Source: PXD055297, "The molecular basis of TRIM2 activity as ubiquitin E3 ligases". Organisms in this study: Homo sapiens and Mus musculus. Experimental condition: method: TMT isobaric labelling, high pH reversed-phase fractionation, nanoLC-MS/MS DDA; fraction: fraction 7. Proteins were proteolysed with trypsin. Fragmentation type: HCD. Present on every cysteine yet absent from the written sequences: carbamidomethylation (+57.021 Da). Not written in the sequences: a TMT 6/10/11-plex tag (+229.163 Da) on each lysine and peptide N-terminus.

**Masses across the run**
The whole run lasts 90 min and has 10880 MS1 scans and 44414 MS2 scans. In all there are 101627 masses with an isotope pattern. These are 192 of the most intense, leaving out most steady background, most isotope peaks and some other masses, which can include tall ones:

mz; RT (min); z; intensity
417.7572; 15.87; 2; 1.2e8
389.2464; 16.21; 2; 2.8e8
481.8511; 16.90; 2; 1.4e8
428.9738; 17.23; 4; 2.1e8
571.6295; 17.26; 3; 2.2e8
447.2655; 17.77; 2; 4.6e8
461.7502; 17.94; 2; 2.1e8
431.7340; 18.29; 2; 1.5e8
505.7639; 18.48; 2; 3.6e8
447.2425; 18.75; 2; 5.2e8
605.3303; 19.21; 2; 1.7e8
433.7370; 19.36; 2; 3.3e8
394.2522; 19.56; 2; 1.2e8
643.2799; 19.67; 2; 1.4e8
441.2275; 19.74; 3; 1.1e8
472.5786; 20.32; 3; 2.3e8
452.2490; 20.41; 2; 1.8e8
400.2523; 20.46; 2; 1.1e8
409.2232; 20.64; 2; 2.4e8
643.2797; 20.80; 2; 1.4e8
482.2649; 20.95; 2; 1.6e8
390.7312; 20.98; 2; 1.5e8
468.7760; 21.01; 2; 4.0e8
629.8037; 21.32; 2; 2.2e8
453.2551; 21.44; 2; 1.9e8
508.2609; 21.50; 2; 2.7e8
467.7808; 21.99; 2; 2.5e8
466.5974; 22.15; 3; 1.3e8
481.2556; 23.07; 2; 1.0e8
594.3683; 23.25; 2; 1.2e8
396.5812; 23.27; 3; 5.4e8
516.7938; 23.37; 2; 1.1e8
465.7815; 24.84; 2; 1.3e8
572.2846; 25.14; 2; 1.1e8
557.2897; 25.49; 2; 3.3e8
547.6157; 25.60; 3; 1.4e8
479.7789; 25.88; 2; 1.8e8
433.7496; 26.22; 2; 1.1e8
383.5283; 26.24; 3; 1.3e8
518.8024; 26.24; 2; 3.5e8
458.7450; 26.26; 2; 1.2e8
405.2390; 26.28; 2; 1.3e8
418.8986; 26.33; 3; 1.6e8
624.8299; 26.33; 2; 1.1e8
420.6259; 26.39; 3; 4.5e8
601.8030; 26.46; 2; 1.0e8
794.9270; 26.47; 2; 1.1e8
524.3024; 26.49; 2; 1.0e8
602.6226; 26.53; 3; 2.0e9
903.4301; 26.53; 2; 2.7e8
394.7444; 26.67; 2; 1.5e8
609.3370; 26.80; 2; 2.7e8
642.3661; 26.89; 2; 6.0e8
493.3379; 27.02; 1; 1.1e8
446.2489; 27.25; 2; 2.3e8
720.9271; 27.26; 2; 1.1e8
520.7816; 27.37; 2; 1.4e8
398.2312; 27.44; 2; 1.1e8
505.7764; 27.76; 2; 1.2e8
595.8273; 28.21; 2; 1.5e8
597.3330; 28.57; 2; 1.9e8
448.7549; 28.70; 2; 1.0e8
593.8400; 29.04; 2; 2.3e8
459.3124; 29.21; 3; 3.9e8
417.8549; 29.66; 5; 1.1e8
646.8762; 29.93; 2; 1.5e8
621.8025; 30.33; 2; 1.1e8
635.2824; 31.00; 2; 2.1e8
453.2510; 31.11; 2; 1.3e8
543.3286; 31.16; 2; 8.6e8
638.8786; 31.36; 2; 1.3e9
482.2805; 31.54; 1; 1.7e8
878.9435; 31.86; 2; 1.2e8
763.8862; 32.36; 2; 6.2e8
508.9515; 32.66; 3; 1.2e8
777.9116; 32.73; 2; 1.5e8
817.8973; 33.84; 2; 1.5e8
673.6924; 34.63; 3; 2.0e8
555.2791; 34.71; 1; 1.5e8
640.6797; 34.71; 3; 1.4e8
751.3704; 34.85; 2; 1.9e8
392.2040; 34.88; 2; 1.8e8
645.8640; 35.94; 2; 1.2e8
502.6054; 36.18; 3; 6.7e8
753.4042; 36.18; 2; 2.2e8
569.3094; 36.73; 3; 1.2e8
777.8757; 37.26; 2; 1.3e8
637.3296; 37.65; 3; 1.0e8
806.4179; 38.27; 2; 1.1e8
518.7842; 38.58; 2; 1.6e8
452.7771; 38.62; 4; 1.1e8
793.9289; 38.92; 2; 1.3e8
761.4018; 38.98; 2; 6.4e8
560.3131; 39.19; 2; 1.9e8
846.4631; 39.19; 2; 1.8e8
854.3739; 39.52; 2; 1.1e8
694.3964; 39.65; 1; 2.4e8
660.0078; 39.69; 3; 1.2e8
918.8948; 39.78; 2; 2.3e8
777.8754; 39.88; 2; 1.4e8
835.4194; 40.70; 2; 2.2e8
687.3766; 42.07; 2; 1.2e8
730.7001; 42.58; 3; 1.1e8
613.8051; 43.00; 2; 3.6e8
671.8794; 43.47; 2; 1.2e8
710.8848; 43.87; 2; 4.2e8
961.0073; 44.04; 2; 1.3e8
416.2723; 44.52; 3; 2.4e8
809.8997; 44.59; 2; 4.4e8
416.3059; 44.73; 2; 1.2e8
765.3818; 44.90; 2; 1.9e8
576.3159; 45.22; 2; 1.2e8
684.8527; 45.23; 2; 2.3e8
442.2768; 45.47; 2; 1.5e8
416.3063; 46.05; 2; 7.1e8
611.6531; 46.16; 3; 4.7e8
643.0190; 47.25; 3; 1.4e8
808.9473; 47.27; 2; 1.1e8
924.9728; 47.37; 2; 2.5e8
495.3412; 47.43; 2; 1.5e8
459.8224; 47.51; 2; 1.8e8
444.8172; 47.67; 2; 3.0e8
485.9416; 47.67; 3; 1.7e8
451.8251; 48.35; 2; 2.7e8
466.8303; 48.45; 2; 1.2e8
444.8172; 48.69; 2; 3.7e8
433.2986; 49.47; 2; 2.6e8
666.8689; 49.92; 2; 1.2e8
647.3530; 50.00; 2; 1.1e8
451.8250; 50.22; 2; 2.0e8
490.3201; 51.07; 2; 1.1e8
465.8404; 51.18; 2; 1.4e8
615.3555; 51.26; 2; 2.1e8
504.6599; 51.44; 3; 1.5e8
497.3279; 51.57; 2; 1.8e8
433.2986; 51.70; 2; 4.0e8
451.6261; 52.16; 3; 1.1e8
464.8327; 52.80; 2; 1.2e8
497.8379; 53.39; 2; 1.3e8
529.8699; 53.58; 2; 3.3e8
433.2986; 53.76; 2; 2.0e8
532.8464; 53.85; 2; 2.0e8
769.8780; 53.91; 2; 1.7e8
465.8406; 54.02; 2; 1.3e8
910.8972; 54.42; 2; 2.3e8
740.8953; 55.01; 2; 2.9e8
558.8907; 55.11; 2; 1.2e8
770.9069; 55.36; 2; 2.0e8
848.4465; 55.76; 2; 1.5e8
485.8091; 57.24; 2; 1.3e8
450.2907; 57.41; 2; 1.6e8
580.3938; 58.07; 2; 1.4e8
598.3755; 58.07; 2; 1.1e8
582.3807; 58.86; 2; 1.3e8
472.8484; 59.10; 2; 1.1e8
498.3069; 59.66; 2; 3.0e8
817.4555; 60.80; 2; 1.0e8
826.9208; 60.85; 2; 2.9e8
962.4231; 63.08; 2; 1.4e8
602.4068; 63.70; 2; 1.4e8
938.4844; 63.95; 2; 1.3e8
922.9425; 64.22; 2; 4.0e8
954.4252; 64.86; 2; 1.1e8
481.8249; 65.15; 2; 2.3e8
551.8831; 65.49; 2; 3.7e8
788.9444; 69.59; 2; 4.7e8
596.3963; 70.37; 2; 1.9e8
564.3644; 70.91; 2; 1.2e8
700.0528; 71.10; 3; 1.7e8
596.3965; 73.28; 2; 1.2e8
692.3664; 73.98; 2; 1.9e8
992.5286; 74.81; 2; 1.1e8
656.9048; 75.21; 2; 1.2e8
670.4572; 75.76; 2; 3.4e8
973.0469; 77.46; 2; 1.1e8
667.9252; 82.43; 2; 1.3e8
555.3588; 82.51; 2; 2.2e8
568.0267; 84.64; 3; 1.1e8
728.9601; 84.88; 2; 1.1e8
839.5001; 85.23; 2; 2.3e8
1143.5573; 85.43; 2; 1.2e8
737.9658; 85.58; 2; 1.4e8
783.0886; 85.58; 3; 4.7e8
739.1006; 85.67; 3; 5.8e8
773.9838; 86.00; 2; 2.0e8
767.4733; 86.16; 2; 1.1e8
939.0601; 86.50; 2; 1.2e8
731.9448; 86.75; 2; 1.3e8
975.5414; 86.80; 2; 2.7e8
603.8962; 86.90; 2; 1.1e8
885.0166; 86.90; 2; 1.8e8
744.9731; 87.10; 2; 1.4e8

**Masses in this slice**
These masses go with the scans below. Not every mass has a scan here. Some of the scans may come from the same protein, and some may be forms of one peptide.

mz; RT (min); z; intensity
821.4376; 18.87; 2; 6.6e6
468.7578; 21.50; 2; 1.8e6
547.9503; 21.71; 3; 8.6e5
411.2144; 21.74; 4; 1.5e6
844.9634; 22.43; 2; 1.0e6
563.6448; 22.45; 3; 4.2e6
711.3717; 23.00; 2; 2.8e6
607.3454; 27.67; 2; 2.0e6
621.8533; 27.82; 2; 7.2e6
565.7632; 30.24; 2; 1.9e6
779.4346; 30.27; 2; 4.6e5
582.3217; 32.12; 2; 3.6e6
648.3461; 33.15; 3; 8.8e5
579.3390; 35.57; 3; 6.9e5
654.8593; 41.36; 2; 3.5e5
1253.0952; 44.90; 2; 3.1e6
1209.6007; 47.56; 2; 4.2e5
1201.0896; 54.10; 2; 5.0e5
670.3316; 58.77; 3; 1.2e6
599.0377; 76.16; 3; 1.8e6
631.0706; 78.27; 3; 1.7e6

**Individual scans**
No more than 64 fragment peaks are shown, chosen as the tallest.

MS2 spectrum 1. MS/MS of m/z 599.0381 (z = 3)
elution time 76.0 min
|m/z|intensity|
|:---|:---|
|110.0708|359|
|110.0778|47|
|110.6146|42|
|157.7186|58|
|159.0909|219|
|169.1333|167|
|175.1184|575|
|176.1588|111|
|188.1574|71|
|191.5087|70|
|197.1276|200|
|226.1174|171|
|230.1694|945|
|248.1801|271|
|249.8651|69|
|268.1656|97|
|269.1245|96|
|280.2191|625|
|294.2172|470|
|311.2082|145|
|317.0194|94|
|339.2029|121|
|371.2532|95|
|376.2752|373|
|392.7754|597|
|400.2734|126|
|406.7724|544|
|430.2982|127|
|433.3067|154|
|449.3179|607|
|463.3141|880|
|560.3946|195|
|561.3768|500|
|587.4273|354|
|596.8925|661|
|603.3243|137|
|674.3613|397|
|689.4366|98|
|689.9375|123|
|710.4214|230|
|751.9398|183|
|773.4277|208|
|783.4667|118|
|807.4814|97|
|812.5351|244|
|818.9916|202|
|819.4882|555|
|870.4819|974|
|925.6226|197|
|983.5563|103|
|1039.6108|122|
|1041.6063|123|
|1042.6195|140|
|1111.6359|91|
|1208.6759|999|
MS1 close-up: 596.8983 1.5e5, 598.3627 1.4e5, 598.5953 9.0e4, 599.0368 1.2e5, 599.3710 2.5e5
Candidate sequences: {"KPGALPVAWLER": "confident, 99%"}
Matched peaks:
159.0909 imm. W
169.1333 internal PV-CO
175.1184 y1
197.1276 internal PV
226.1174 internal PGA
230.1694 intact tag
268.1656 internal PVA
294.2172 b1++
339.2029 internal PGAL
371.2532 b3++
406.7724 b4++
463.3141 b5++
561.3768 b7++
587.4273 b1
596.8925 b8++
603.3243 y4
674.3613 y5
689.9375 b9++
773.4277 y6
812.5351 b4
870.4819 y7
925.6226 b5
983.5563 y8
1208.6759 y11

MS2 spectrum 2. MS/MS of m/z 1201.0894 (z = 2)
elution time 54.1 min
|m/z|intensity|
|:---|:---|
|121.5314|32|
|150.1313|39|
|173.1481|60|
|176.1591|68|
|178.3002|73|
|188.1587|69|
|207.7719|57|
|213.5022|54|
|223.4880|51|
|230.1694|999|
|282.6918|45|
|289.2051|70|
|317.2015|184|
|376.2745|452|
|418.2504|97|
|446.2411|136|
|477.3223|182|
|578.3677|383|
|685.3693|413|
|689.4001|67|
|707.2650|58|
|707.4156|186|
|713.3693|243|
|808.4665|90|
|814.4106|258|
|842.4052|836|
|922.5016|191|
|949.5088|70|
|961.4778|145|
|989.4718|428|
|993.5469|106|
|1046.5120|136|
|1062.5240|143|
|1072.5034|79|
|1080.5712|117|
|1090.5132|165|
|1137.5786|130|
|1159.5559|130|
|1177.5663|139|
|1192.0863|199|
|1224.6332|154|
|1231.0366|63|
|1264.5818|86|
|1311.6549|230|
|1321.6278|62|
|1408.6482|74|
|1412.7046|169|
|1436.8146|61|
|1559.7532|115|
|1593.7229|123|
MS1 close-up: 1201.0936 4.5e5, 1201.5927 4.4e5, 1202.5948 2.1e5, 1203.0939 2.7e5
Candidate sequences: {"SEN[Ammonia-loss]GLEFTSSGSANTETTK": "leaning, 70%", "none of these": "doubtful, 30%"}
Matched peaks:
230.1694 intact tag
289.2051 a1
317.2015 b1
376.2745 y1
418.2504 a2
446.2411 b2
477.3223 y2
578.3677 y3
685.3693 a5
689.4001 y4-H2O
707.4156 y4
713.3693 b5
808.4665 y5
814.4106 a6
842.4052 b6
922.5016 y6
961.4778 a7
989.4718 b7
993.5469 y7
1062.5240 a8
1072.5034 b8-H2O
1080.5712 y8
1090.5132 b8
1137.5786 y9
1159.5559 b9-H2O
1177.5663 b9
1192.0863 precursor-H2O++
1224.6332 y10
1264.5818 b10
1311.6549 y11
1321.6278 b11
1408.6482 b12
1412.7046 y12
1559.7532 y13
1593.7229 b14

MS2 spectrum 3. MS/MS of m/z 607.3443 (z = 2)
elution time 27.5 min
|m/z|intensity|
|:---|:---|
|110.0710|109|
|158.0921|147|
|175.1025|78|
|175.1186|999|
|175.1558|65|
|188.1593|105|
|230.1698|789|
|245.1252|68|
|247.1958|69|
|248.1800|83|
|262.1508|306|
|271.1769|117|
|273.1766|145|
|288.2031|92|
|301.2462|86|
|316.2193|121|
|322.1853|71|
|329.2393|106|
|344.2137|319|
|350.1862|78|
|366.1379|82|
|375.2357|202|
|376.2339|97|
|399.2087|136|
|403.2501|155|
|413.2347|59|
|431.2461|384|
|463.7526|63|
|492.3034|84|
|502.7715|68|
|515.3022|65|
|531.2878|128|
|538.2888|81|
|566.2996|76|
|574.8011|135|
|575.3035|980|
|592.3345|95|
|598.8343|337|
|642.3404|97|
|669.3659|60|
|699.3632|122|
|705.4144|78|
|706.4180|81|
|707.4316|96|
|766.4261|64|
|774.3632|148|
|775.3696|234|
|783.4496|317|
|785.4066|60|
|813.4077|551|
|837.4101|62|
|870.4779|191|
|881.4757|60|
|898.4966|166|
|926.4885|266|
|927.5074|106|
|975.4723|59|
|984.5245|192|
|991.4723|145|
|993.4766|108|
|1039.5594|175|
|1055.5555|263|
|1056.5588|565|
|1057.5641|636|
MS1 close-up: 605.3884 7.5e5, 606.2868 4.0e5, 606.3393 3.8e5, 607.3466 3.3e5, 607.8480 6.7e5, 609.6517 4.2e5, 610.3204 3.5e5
Candidate sequences: {"NSPNGNLIR": "confident, 99%"}
Matched peaks:
158.0921 y1-NH3
175.1186 y1
230.1698 intact tag
271.1769 y2-NH3
288.2031 y2
316.2193 a1
344.2137 b1
403.2501 a2
413.2347 b2-H2O
431.2461 b2
598.8343 precursor-NH3++
642.3404 b4
669.3659 y6-NH3
699.3632 b5
766.4261 y7-NH3
783.4496 y7
785.4066 a6
813.4077 b6
870.4779 y8
898.4966 a7
926.4885 b7

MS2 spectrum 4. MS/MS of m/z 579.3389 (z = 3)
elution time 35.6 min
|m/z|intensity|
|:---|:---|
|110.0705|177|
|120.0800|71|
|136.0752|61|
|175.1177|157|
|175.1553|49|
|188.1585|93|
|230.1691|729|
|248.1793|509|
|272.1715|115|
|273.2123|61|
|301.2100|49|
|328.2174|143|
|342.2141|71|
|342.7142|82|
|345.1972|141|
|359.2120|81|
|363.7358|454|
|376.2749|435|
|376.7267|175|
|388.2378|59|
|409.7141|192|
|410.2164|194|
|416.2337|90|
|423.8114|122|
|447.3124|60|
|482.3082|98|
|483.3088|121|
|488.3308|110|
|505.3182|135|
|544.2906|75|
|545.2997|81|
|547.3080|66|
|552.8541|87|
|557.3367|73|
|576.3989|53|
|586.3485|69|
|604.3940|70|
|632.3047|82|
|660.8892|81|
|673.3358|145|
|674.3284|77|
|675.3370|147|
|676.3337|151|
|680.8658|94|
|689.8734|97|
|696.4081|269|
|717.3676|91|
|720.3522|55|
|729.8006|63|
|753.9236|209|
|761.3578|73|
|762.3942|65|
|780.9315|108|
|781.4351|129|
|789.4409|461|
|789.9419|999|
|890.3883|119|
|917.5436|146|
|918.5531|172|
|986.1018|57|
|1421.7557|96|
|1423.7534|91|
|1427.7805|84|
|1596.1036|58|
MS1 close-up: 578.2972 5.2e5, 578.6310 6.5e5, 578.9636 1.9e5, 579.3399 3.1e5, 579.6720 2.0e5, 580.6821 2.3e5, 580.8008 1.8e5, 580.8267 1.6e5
Candidate sequences: {"DASEEELKK": "confident, 99%"}
Matched peaks:
230.1691 intact tag
345.1972 b1
376.2749 y1
388.2378 a2
416.2337 b2
423.8114 y3++
488.3308 y4++
552.8541 y5++
632.3047 b4
660.8892 y7++
680.8658 b8++
696.4081 y8++
761.3578 b5
890.3883 b6

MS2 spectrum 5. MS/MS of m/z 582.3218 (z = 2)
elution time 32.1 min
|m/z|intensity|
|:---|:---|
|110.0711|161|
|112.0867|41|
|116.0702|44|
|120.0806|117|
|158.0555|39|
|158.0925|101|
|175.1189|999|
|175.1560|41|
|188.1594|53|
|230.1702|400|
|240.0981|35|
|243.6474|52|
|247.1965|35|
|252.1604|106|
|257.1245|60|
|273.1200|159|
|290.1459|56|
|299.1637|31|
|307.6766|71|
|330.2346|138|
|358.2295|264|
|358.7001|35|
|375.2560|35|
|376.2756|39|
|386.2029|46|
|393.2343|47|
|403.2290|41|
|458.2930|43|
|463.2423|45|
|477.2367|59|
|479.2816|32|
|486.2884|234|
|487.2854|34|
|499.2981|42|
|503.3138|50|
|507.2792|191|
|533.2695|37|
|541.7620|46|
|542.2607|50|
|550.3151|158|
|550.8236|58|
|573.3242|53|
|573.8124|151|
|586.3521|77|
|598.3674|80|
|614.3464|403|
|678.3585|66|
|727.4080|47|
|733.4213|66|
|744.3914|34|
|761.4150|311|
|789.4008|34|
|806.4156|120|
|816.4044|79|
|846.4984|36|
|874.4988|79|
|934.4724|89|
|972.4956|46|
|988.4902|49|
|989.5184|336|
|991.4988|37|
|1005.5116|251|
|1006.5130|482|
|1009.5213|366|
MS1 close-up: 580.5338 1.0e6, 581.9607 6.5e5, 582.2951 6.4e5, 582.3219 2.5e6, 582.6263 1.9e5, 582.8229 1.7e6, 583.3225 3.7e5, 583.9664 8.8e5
Candidate sequences: {"QQQFLDR": "confident, 99%"}
Matched peaks:
112.0867 imm. R-NH3
120.0806 imm. F
158.0925 y1-NH3
175.1189 y1
230.1702 intact tag
257.1245 internal QQ
273.1200 y2-NH3
290.1459 y2
330.2346 a1
358.2295 b1
386.2029 y3-NH3
403.2290 y3
458.2930 a2
486.2884 b2
533.2695 y4-NH3
573.8124 precursor-NH3++
586.3521 a3
614.3464 b3
678.3585 y5
733.4213 a4
744.3914 b4-NH3
761.4150 b4
806.4156 y6
846.4984 a5
874.4988 b5
972.4956 b6-NH3
989.5184 b6

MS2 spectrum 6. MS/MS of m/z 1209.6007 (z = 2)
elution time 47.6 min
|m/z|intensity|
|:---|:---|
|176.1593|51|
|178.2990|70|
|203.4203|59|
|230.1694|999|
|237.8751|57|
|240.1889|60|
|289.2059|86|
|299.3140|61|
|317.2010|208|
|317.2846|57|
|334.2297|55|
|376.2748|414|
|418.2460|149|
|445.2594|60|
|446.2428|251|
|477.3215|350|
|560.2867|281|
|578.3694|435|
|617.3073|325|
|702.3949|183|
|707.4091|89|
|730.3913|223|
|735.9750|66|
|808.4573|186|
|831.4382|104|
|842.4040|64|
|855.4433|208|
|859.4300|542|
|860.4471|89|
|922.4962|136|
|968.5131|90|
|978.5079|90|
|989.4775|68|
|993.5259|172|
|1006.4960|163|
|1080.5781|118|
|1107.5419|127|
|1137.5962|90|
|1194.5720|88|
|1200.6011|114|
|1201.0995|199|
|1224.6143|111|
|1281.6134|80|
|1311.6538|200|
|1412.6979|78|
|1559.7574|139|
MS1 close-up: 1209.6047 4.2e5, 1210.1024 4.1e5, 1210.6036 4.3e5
Candidate sequences: {"SENGLEFTSSGSANTETTK": "confident, 99%"}
Matched peaks:
230.1694 intact tag
289.2059 a1
317.2010 b1
376.2748 y1
418.2460 a2
446.2428 b2
477.3215 y2
560.2867 b3
578.3694 y3
617.3073 b4
702.3949 a5
707.4091 y4
730.3913 b5
808.4573 y5
831.4382 a6
842.4040 b6-NH3
859.4300 b6
922.4962 y6
978.5079 a7
989.4775 b7-NH3
993.5259 y7
1006.4960 b7
1080.5781 y8
1107.5419 b8
1137.5962 y9
1194.5720 b9
1200.6011 precursor-H2O++
1201.0995 precursor-NH3++
1224.6143 y10
1281.6134 b10
1311.6538 y11
1412.6979 y12
1559.7574 y13

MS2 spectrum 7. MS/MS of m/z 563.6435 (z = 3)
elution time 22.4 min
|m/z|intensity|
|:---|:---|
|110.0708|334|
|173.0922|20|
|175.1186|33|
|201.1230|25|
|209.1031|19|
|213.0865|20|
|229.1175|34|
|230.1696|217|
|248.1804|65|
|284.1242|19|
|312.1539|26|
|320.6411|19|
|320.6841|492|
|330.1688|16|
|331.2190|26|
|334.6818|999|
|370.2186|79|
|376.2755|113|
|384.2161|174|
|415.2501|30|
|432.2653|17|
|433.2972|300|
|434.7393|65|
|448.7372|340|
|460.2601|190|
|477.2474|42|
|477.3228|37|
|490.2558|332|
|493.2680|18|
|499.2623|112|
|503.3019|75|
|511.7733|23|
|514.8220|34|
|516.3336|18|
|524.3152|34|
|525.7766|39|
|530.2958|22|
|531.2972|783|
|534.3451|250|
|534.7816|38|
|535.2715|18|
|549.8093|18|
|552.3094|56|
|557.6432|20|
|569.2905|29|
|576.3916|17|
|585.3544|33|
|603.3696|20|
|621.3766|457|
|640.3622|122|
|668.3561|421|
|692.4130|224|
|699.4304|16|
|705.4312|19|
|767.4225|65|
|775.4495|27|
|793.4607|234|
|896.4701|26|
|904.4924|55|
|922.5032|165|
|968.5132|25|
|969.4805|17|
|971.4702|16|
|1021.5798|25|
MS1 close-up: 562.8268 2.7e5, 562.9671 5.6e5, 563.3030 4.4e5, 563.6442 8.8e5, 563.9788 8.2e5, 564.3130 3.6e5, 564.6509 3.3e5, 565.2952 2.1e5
Candidate sequences: {"TEAHVETASTGK": "confident, 99%"}
Matched peaks:
110.0708 imm. H
173.0922 internal TA
201.1230 internal VE-CO
209.1031 internal AH
229.1175 internal VE
230.1696 intact tag
331.2190 b1
334.6818 b4++
376.2755 y1
384.2161 b5++
432.2653 a2
433.2972 y2
448.7372 b6++
460.2601 b2
490.2558 b7-H2O++
499.2623 b7++
503.3019 a3
516.3336 y3-H2O
525.7766 b8-H2O++
531.2972 b3
534.3451 y3
534.7816 b8++
557.6432 precursor-H2O+++
569.2905 b9-H2O++
603.3696 y4-H2O
621.3766 y4
640.3622 a4
668.3561 b4
692.4130 y5
767.4225 b5
775.4495 y6-H2O
793.4607 y6
896.4701 b6
904.4924 y7-H2O
922.5032 y7
1021.5798 y8

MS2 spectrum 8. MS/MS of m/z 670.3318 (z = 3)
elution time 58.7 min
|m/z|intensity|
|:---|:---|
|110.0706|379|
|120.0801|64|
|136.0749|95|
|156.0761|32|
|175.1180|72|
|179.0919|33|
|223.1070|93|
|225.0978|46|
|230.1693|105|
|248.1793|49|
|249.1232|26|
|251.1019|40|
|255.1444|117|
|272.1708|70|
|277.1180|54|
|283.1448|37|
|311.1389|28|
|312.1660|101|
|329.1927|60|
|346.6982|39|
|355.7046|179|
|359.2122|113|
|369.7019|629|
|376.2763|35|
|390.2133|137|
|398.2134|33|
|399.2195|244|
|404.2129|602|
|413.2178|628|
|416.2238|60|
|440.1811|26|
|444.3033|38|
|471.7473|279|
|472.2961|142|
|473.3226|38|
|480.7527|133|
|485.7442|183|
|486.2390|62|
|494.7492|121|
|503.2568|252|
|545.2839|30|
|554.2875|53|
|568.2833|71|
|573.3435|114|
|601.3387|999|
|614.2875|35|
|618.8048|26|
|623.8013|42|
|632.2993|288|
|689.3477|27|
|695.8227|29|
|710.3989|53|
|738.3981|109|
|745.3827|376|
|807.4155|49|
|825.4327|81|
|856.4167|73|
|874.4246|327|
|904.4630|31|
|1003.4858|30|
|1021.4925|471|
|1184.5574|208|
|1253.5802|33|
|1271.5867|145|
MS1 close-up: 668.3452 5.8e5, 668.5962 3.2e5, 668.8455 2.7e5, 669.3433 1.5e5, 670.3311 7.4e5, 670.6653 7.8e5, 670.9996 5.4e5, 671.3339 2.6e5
Candidate sequences: {"ELEHSYFELESSGPR": "confident, 99%"}
Matched peaks:
110.0706 imm. H
120.0801 imm. F
136.0749 imm. Y
175.1180 y1
223.1070 internal SY-CO
225.0978 internal HS
230.1693 intact tag
249.1232 internal FE-CO
251.1019 internal SY
255.1444 y2-NH3
272.1708 y2
277.1180 internal FE
283.1448 internal YF-CO
311.1389 internal YF
312.1660 y3-NH3
329.1927 y3
359.2122 b1
369.7019 b4++
398.2134 y4-H2O
404.2129 b5-H2O++
413.2178 b5++
416.2238 y4
440.1811 internal YFE
444.3033 a2
472.2961 b2
485.7442 b6-H2O++
494.7492 b6++
503.2568 y5
568.2833 b7++
573.3435 a3
601.3387 b3
614.2875 y6-H2O
623.8013 b8-H2O++
632.2993 y6
689.3477 b9++
695.8227 y12-H2O++
710.3989 a4
738.3981 b4
745.3827 y7
807.4155 b5-H2O
825.4327 b5
856.4167 y8-H2O
874.4246 y8
1003.4858 y9-H2O
1021.4925 y9
1184.5574 y10
1253.5802 y11-H2O
1271.5867 y11

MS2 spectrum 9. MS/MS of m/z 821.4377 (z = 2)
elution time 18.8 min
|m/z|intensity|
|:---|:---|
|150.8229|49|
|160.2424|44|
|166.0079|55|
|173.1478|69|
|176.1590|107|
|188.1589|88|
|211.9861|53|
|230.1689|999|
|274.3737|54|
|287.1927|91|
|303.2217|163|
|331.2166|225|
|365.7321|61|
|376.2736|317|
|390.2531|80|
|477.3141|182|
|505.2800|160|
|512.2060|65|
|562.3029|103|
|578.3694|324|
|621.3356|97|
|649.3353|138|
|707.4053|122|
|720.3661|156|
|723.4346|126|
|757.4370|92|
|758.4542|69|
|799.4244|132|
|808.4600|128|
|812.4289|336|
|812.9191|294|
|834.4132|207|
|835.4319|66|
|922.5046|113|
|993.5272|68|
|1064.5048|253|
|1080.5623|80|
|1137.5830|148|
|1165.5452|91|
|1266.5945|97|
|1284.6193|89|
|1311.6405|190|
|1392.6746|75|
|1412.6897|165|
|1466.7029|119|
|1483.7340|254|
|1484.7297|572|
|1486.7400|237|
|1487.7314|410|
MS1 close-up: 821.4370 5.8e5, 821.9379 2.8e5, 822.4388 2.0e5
Against scan 6, this peptide measures about 776.33 Da lighter. The peaks in common include that scan's y3, y4, y5, y6, y7, y8, y9 and y11. Shifted by that mass: that scan's b8 to 331.2166 (b1 here), b10 to 505.2800 (b3 here).
Candidate sequences: {"TSSGSANTETTK": "confident, 99%"}
Matched peaks:
230.1689 intact tag
303.2217 a1
331.2166 b1
376.2736 y1
390.2531 a2
477.3141 y2
505.2800 b3
562.3029 b4
578.3694 y3
621.3356 a5
649.3353 b5
707.4053 y4
720.3661 b6
808.4600 y5
812.4289 precursor-H2O++
812.9191 precursor-NH3++
834.4132 b7
922.5046 y6
993.5272 y7
1064.5048 b9
1080.5623 y8
1137.5830 y9
1165.5452 b10
1266.5945 b11
1311.6405 y11

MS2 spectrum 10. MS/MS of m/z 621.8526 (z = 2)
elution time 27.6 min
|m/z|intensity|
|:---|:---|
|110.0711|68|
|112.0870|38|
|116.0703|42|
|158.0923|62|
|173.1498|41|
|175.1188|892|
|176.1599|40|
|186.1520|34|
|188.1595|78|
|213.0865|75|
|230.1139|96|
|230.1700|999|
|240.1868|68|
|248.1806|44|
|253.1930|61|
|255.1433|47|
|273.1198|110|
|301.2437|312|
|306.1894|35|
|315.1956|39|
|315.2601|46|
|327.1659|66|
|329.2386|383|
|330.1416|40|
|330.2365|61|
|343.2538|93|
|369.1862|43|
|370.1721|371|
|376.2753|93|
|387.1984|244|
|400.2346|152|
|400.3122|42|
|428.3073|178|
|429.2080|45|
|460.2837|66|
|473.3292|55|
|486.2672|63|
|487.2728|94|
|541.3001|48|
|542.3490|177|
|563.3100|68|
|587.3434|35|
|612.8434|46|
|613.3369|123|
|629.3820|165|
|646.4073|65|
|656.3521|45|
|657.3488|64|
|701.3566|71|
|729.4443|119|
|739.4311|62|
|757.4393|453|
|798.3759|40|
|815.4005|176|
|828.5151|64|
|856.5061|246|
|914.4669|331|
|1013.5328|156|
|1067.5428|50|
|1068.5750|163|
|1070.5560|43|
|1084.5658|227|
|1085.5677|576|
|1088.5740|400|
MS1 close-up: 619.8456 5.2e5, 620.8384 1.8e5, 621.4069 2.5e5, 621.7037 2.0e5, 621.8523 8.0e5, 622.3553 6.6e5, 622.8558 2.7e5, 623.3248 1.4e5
Candidate sequences: {"VVNSQVPDR": "confident, 99%"}
Matched peaks:
112.0870 imm. R-NH3
158.0923 y1-NH3
175.1188 y1
213.0865 internal PD
230.1700 intact tag
273.1198 y2-NH3
301.2437 a1
329.2386 b1
330.1416 internal NSQ
369.1862 y3-H2O
370.1721 y3-NH3
387.1984 y3
400.3122 a2
428.3073 b2
429.2080 internal VNSQ
486.2672 y4
542.3490 b3
612.8434 precursor-H2O++
613.3369 precursor-NH3++
629.3820 b4
701.3566 y6
729.4443 a5
739.4311 b5-H2O
757.4393 b5
798.3759 y7-NH3
815.4005 y7
828.5151 a6
856.5061 b6
914.4669 y8

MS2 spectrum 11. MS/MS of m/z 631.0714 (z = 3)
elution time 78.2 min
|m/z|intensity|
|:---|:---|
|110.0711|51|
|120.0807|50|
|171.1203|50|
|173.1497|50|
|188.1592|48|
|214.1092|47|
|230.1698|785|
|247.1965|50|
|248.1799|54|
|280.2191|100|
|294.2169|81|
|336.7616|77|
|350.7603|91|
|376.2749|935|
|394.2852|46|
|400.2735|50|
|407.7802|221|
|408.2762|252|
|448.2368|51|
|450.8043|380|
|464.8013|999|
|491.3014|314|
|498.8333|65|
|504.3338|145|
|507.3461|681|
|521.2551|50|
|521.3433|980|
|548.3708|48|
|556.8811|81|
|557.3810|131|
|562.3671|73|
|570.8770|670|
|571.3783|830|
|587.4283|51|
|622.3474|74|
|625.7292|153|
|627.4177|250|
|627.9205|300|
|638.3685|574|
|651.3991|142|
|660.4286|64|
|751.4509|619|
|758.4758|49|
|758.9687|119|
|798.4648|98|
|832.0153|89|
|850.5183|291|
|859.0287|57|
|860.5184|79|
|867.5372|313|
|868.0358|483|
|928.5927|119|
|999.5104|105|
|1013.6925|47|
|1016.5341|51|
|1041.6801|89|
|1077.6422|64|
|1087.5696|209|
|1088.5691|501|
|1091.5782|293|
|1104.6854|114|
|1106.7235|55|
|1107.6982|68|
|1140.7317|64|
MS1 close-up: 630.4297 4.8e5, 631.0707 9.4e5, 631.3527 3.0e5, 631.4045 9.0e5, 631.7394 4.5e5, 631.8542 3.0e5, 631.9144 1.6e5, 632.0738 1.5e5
Candidate sequences: {"KLNNLVLFDK": "confident, 99%"}
Matched peaks:
120.0807 imm. F
230.1698 intact tag
294.2169 b1++
350.7603 b2++
376.2749 y1
407.7802 b3++
464.8013 b4++
491.3014 y2
521.3433 b5++
562.3671 b6-NH3++
570.8770 b6++
571.3783 b6++ isotope
587.4283 b1
627.4177 b7++
627.9205 b7++ isotope
638.3685 y3
751.4509 y4
758.4758 b9++
850.5183 y5
928.5927 b4
1041.6801 b5
1077.6422 y7

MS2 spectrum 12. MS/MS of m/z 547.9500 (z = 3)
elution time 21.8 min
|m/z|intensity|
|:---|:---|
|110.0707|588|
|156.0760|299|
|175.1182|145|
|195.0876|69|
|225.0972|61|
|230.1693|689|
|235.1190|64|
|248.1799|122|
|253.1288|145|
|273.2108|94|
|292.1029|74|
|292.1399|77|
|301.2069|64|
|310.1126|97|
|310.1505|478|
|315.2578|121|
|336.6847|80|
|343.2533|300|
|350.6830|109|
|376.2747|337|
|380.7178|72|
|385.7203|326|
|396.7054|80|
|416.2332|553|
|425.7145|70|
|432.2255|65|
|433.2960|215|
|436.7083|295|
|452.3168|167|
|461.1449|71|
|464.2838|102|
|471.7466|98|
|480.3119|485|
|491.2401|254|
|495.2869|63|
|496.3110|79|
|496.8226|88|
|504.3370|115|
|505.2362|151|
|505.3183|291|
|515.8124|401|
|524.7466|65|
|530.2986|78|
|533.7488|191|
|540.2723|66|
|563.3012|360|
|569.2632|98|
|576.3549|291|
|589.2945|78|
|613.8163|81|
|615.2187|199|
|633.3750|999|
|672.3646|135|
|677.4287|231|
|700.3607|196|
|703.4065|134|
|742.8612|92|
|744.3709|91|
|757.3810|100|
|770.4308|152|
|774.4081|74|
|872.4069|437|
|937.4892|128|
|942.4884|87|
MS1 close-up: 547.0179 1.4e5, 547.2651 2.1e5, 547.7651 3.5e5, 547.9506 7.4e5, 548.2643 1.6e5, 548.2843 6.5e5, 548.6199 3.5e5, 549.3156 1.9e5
Candidate sequences: {"ADFHGDHGAEK": "confident, 99%"}
Matched peaks:
110.0707 imm. H
195.0876 internal HG
230.1693 intact tag
273.2108 a1
301.2069 b1
310.1126 internal HGD
350.6830 b4++
376.2747 y1
385.7203 y5++
416.2332 b2
436.7083 b6++
471.7466 y7++
505.2362 b7++
505.3183 y2
524.7466 b8-H2O++
533.7488 b8++
540.2723 y8++
563.3012 b3
569.2632 b9++
576.3549 y3
633.3750 y4
672.3646 a4
700.3607 b4
757.3810 b5
770.4308 y5
872.4069 b6
942.4884 y7

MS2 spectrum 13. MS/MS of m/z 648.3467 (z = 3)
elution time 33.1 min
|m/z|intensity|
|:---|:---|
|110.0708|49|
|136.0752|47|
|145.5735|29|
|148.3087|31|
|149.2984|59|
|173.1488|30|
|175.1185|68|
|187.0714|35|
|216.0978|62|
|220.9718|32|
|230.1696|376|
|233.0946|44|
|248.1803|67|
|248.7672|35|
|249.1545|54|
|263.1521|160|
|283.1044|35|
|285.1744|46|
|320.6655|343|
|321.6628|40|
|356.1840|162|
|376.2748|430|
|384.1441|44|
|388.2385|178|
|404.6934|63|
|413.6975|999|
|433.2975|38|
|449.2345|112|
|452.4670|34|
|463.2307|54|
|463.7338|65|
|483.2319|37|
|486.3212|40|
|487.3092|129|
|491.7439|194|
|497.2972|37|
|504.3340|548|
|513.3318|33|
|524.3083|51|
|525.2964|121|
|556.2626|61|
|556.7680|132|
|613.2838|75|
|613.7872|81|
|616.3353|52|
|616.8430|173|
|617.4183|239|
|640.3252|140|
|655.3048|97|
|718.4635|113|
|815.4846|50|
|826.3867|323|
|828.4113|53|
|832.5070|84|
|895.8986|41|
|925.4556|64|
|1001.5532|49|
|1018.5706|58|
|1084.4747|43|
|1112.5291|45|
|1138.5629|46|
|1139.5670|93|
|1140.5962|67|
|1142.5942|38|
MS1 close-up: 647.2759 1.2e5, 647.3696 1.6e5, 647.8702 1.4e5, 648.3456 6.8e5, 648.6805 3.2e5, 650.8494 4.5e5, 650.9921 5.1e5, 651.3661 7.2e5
Candidate sequences: {"SAHDADVGENTLQK": "confident, 99%"}
Matched peaks:
110.0708 imm. H
187.0714 internal DA
216.0978 internal NT
230.1696 intact tag
263.1521 b3++
320.6655 b4++
356.1840 b5++
376.2748 y1
388.2385 b2
404.6934 b6-H2O++
413.6975 b6++
463.2307 b7++
486.3212 y2-H2O
487.3092 y2-NH3
491.7439 b8++
497.2972 a3
504.3340 y2
525.2964 b3
556.2626 b9++
613.2838 b10++
613.7872 b10++ isotope
617.4183 y3
640.3252 b4
718.4635 y4
815.4846 y5-NH3
826.3867 b6
832.5070 y5
925.4556 b7
1001.5532 y7-NH3
1018.5706 y7

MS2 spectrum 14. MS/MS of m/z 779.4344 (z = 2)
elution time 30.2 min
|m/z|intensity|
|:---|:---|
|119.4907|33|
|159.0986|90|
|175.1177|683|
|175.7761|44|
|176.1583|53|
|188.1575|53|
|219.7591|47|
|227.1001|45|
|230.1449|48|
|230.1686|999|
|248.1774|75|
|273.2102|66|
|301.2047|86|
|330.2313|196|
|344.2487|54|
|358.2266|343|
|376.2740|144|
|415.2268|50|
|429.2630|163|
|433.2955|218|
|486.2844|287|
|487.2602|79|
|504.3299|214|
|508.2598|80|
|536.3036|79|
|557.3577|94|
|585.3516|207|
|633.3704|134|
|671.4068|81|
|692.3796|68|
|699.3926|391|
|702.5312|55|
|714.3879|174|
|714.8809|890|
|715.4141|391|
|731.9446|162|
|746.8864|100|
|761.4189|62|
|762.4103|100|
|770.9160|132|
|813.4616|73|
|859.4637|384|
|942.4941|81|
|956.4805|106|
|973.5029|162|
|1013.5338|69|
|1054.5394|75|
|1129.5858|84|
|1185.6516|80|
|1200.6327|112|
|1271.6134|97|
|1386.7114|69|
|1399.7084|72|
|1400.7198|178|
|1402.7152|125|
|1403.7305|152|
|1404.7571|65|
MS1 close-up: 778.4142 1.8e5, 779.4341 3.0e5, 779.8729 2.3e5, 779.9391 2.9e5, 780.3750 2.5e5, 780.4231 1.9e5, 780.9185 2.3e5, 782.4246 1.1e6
Candidate sequences: {"QAGVNPEEAGK": "confident, 99%"}
Matched peaks:
230.1686 intact tag
330.2313 a1
358.2266 b1
376.2740 y1
429.2630 b2
433.2955 y2
486.2844 b3
487.2602 y7++
504.3299 y3
557.3577 a4
585.3516 b4
633.3704 y4
699.3926 b5
762.4103 y5
770.9160 precursor-NH3++
859.4637 y6
956.4805 y7-NH3
973.5029 y7
1054.5394 b8
1129.5858 y9
1200.6327 y10

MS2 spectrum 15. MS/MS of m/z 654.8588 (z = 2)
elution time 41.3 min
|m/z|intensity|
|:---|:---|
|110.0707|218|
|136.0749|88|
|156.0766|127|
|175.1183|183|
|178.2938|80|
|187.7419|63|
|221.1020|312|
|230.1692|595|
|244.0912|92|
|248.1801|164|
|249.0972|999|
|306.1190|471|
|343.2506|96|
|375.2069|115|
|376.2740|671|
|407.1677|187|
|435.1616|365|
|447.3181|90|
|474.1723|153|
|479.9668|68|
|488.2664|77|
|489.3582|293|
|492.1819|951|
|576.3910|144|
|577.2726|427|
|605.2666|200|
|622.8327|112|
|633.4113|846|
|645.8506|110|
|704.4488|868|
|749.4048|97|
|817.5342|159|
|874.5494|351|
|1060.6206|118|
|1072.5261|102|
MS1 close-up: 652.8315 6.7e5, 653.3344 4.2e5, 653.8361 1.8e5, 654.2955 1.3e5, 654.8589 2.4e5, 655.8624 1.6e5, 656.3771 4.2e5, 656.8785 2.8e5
Candidate sequences: unknown

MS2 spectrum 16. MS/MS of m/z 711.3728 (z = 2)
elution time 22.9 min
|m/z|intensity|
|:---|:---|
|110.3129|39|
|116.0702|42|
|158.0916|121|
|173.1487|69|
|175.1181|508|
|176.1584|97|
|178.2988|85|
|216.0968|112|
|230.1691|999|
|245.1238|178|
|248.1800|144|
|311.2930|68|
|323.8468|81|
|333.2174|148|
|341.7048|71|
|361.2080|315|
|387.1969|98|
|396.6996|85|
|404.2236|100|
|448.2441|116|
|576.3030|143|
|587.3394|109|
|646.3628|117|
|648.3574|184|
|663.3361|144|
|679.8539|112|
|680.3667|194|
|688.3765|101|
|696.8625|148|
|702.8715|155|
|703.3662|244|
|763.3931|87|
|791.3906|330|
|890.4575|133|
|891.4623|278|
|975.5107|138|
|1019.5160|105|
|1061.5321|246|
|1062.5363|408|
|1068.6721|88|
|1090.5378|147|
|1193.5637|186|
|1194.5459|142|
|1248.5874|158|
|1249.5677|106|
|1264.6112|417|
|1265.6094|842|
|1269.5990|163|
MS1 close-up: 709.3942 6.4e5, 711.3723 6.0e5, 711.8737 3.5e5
Candidate sequences: {"MSQSQVQAASR": "confident, 99%"}
Matched peaks:
158.0916 y1-NH3
175.1181 y1
230.1691 intact tag
245.1238 y2-NH3
333.2174 a1
361.2080 b1
387.1969 y4-NH3
404.2236 y4
448.2441 b2
576.3030 b3
663.3361 b4
702.8715 precursor-NH3++
763.3931 a5
791.3906 b5
890.4575 b6
1061.5321 y10

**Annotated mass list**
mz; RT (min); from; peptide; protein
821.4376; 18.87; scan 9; TSSGSANTETTK; Vdac1
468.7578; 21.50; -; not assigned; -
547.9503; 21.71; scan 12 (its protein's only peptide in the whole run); ADFHGDHGAEK; Dll1 (rests on one peptide)
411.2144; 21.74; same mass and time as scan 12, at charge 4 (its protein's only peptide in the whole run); ADFHGDHGAEK; Dll1 (rests on one peptide)
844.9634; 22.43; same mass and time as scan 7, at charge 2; TEAHVETASTGK; Tcf20
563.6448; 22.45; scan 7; TEAHVETASTGK; Tcf20
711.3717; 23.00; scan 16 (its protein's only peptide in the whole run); MSQSQVQAASR; Cbx2 (rests on one peptide)
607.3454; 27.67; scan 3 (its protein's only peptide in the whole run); NSPNGNLIR; Stag1 (rests on one peptide)
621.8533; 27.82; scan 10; VVNSQVPDR; Gpaa1
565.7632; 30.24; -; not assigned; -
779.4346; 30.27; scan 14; QAGVNPEEAGK; Gpaa1
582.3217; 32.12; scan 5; QQQFLDR; Tcf20
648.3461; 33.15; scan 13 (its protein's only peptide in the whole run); SAHDADVGENTLQK; Pcdhga2 (rests on one peptide)
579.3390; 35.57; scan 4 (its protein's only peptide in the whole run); DASEEELKK; Dnajc21 (rests on one peptide)
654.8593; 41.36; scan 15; not assigned; -
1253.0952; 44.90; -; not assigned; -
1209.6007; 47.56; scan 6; SENGLEFTSSGSANTETTK; Vdac1
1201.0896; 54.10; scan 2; SEN[Ammonia-loss]GLEFTSSGSANTETTK (uncertain); Vdac1, if the peptide is right
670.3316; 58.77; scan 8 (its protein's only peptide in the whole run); ELEHSYFELESSGPR; Nell1 (rests on one peptide)
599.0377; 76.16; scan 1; KPGALPVAWLER; Gpaa1
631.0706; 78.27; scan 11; KLNNLVLFDK; Rps25

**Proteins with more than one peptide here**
- Scans 1, 10 and 14: 3 peptides of GPI-anchor transamidase component GPAA1 (Gpaa1, Q9WTK3). These scans cover residues 83-94, 398-408 and 485-493 of its 621 residues.
- Scans 5 and 7: 2 peptides of Transcription factor 20 (Tcf20, Q9EPQ8). These scans cover residues 1153-1159 and 1475-1486 of its 1987 residues.
- Scans 6 and 9: 2 peptides of Non-selective voltage-gated ion channel VDAC1 (Vdac1, Q60932). These scans cover residues 48-66 of its 296 residues. Scan 2 may belong here too.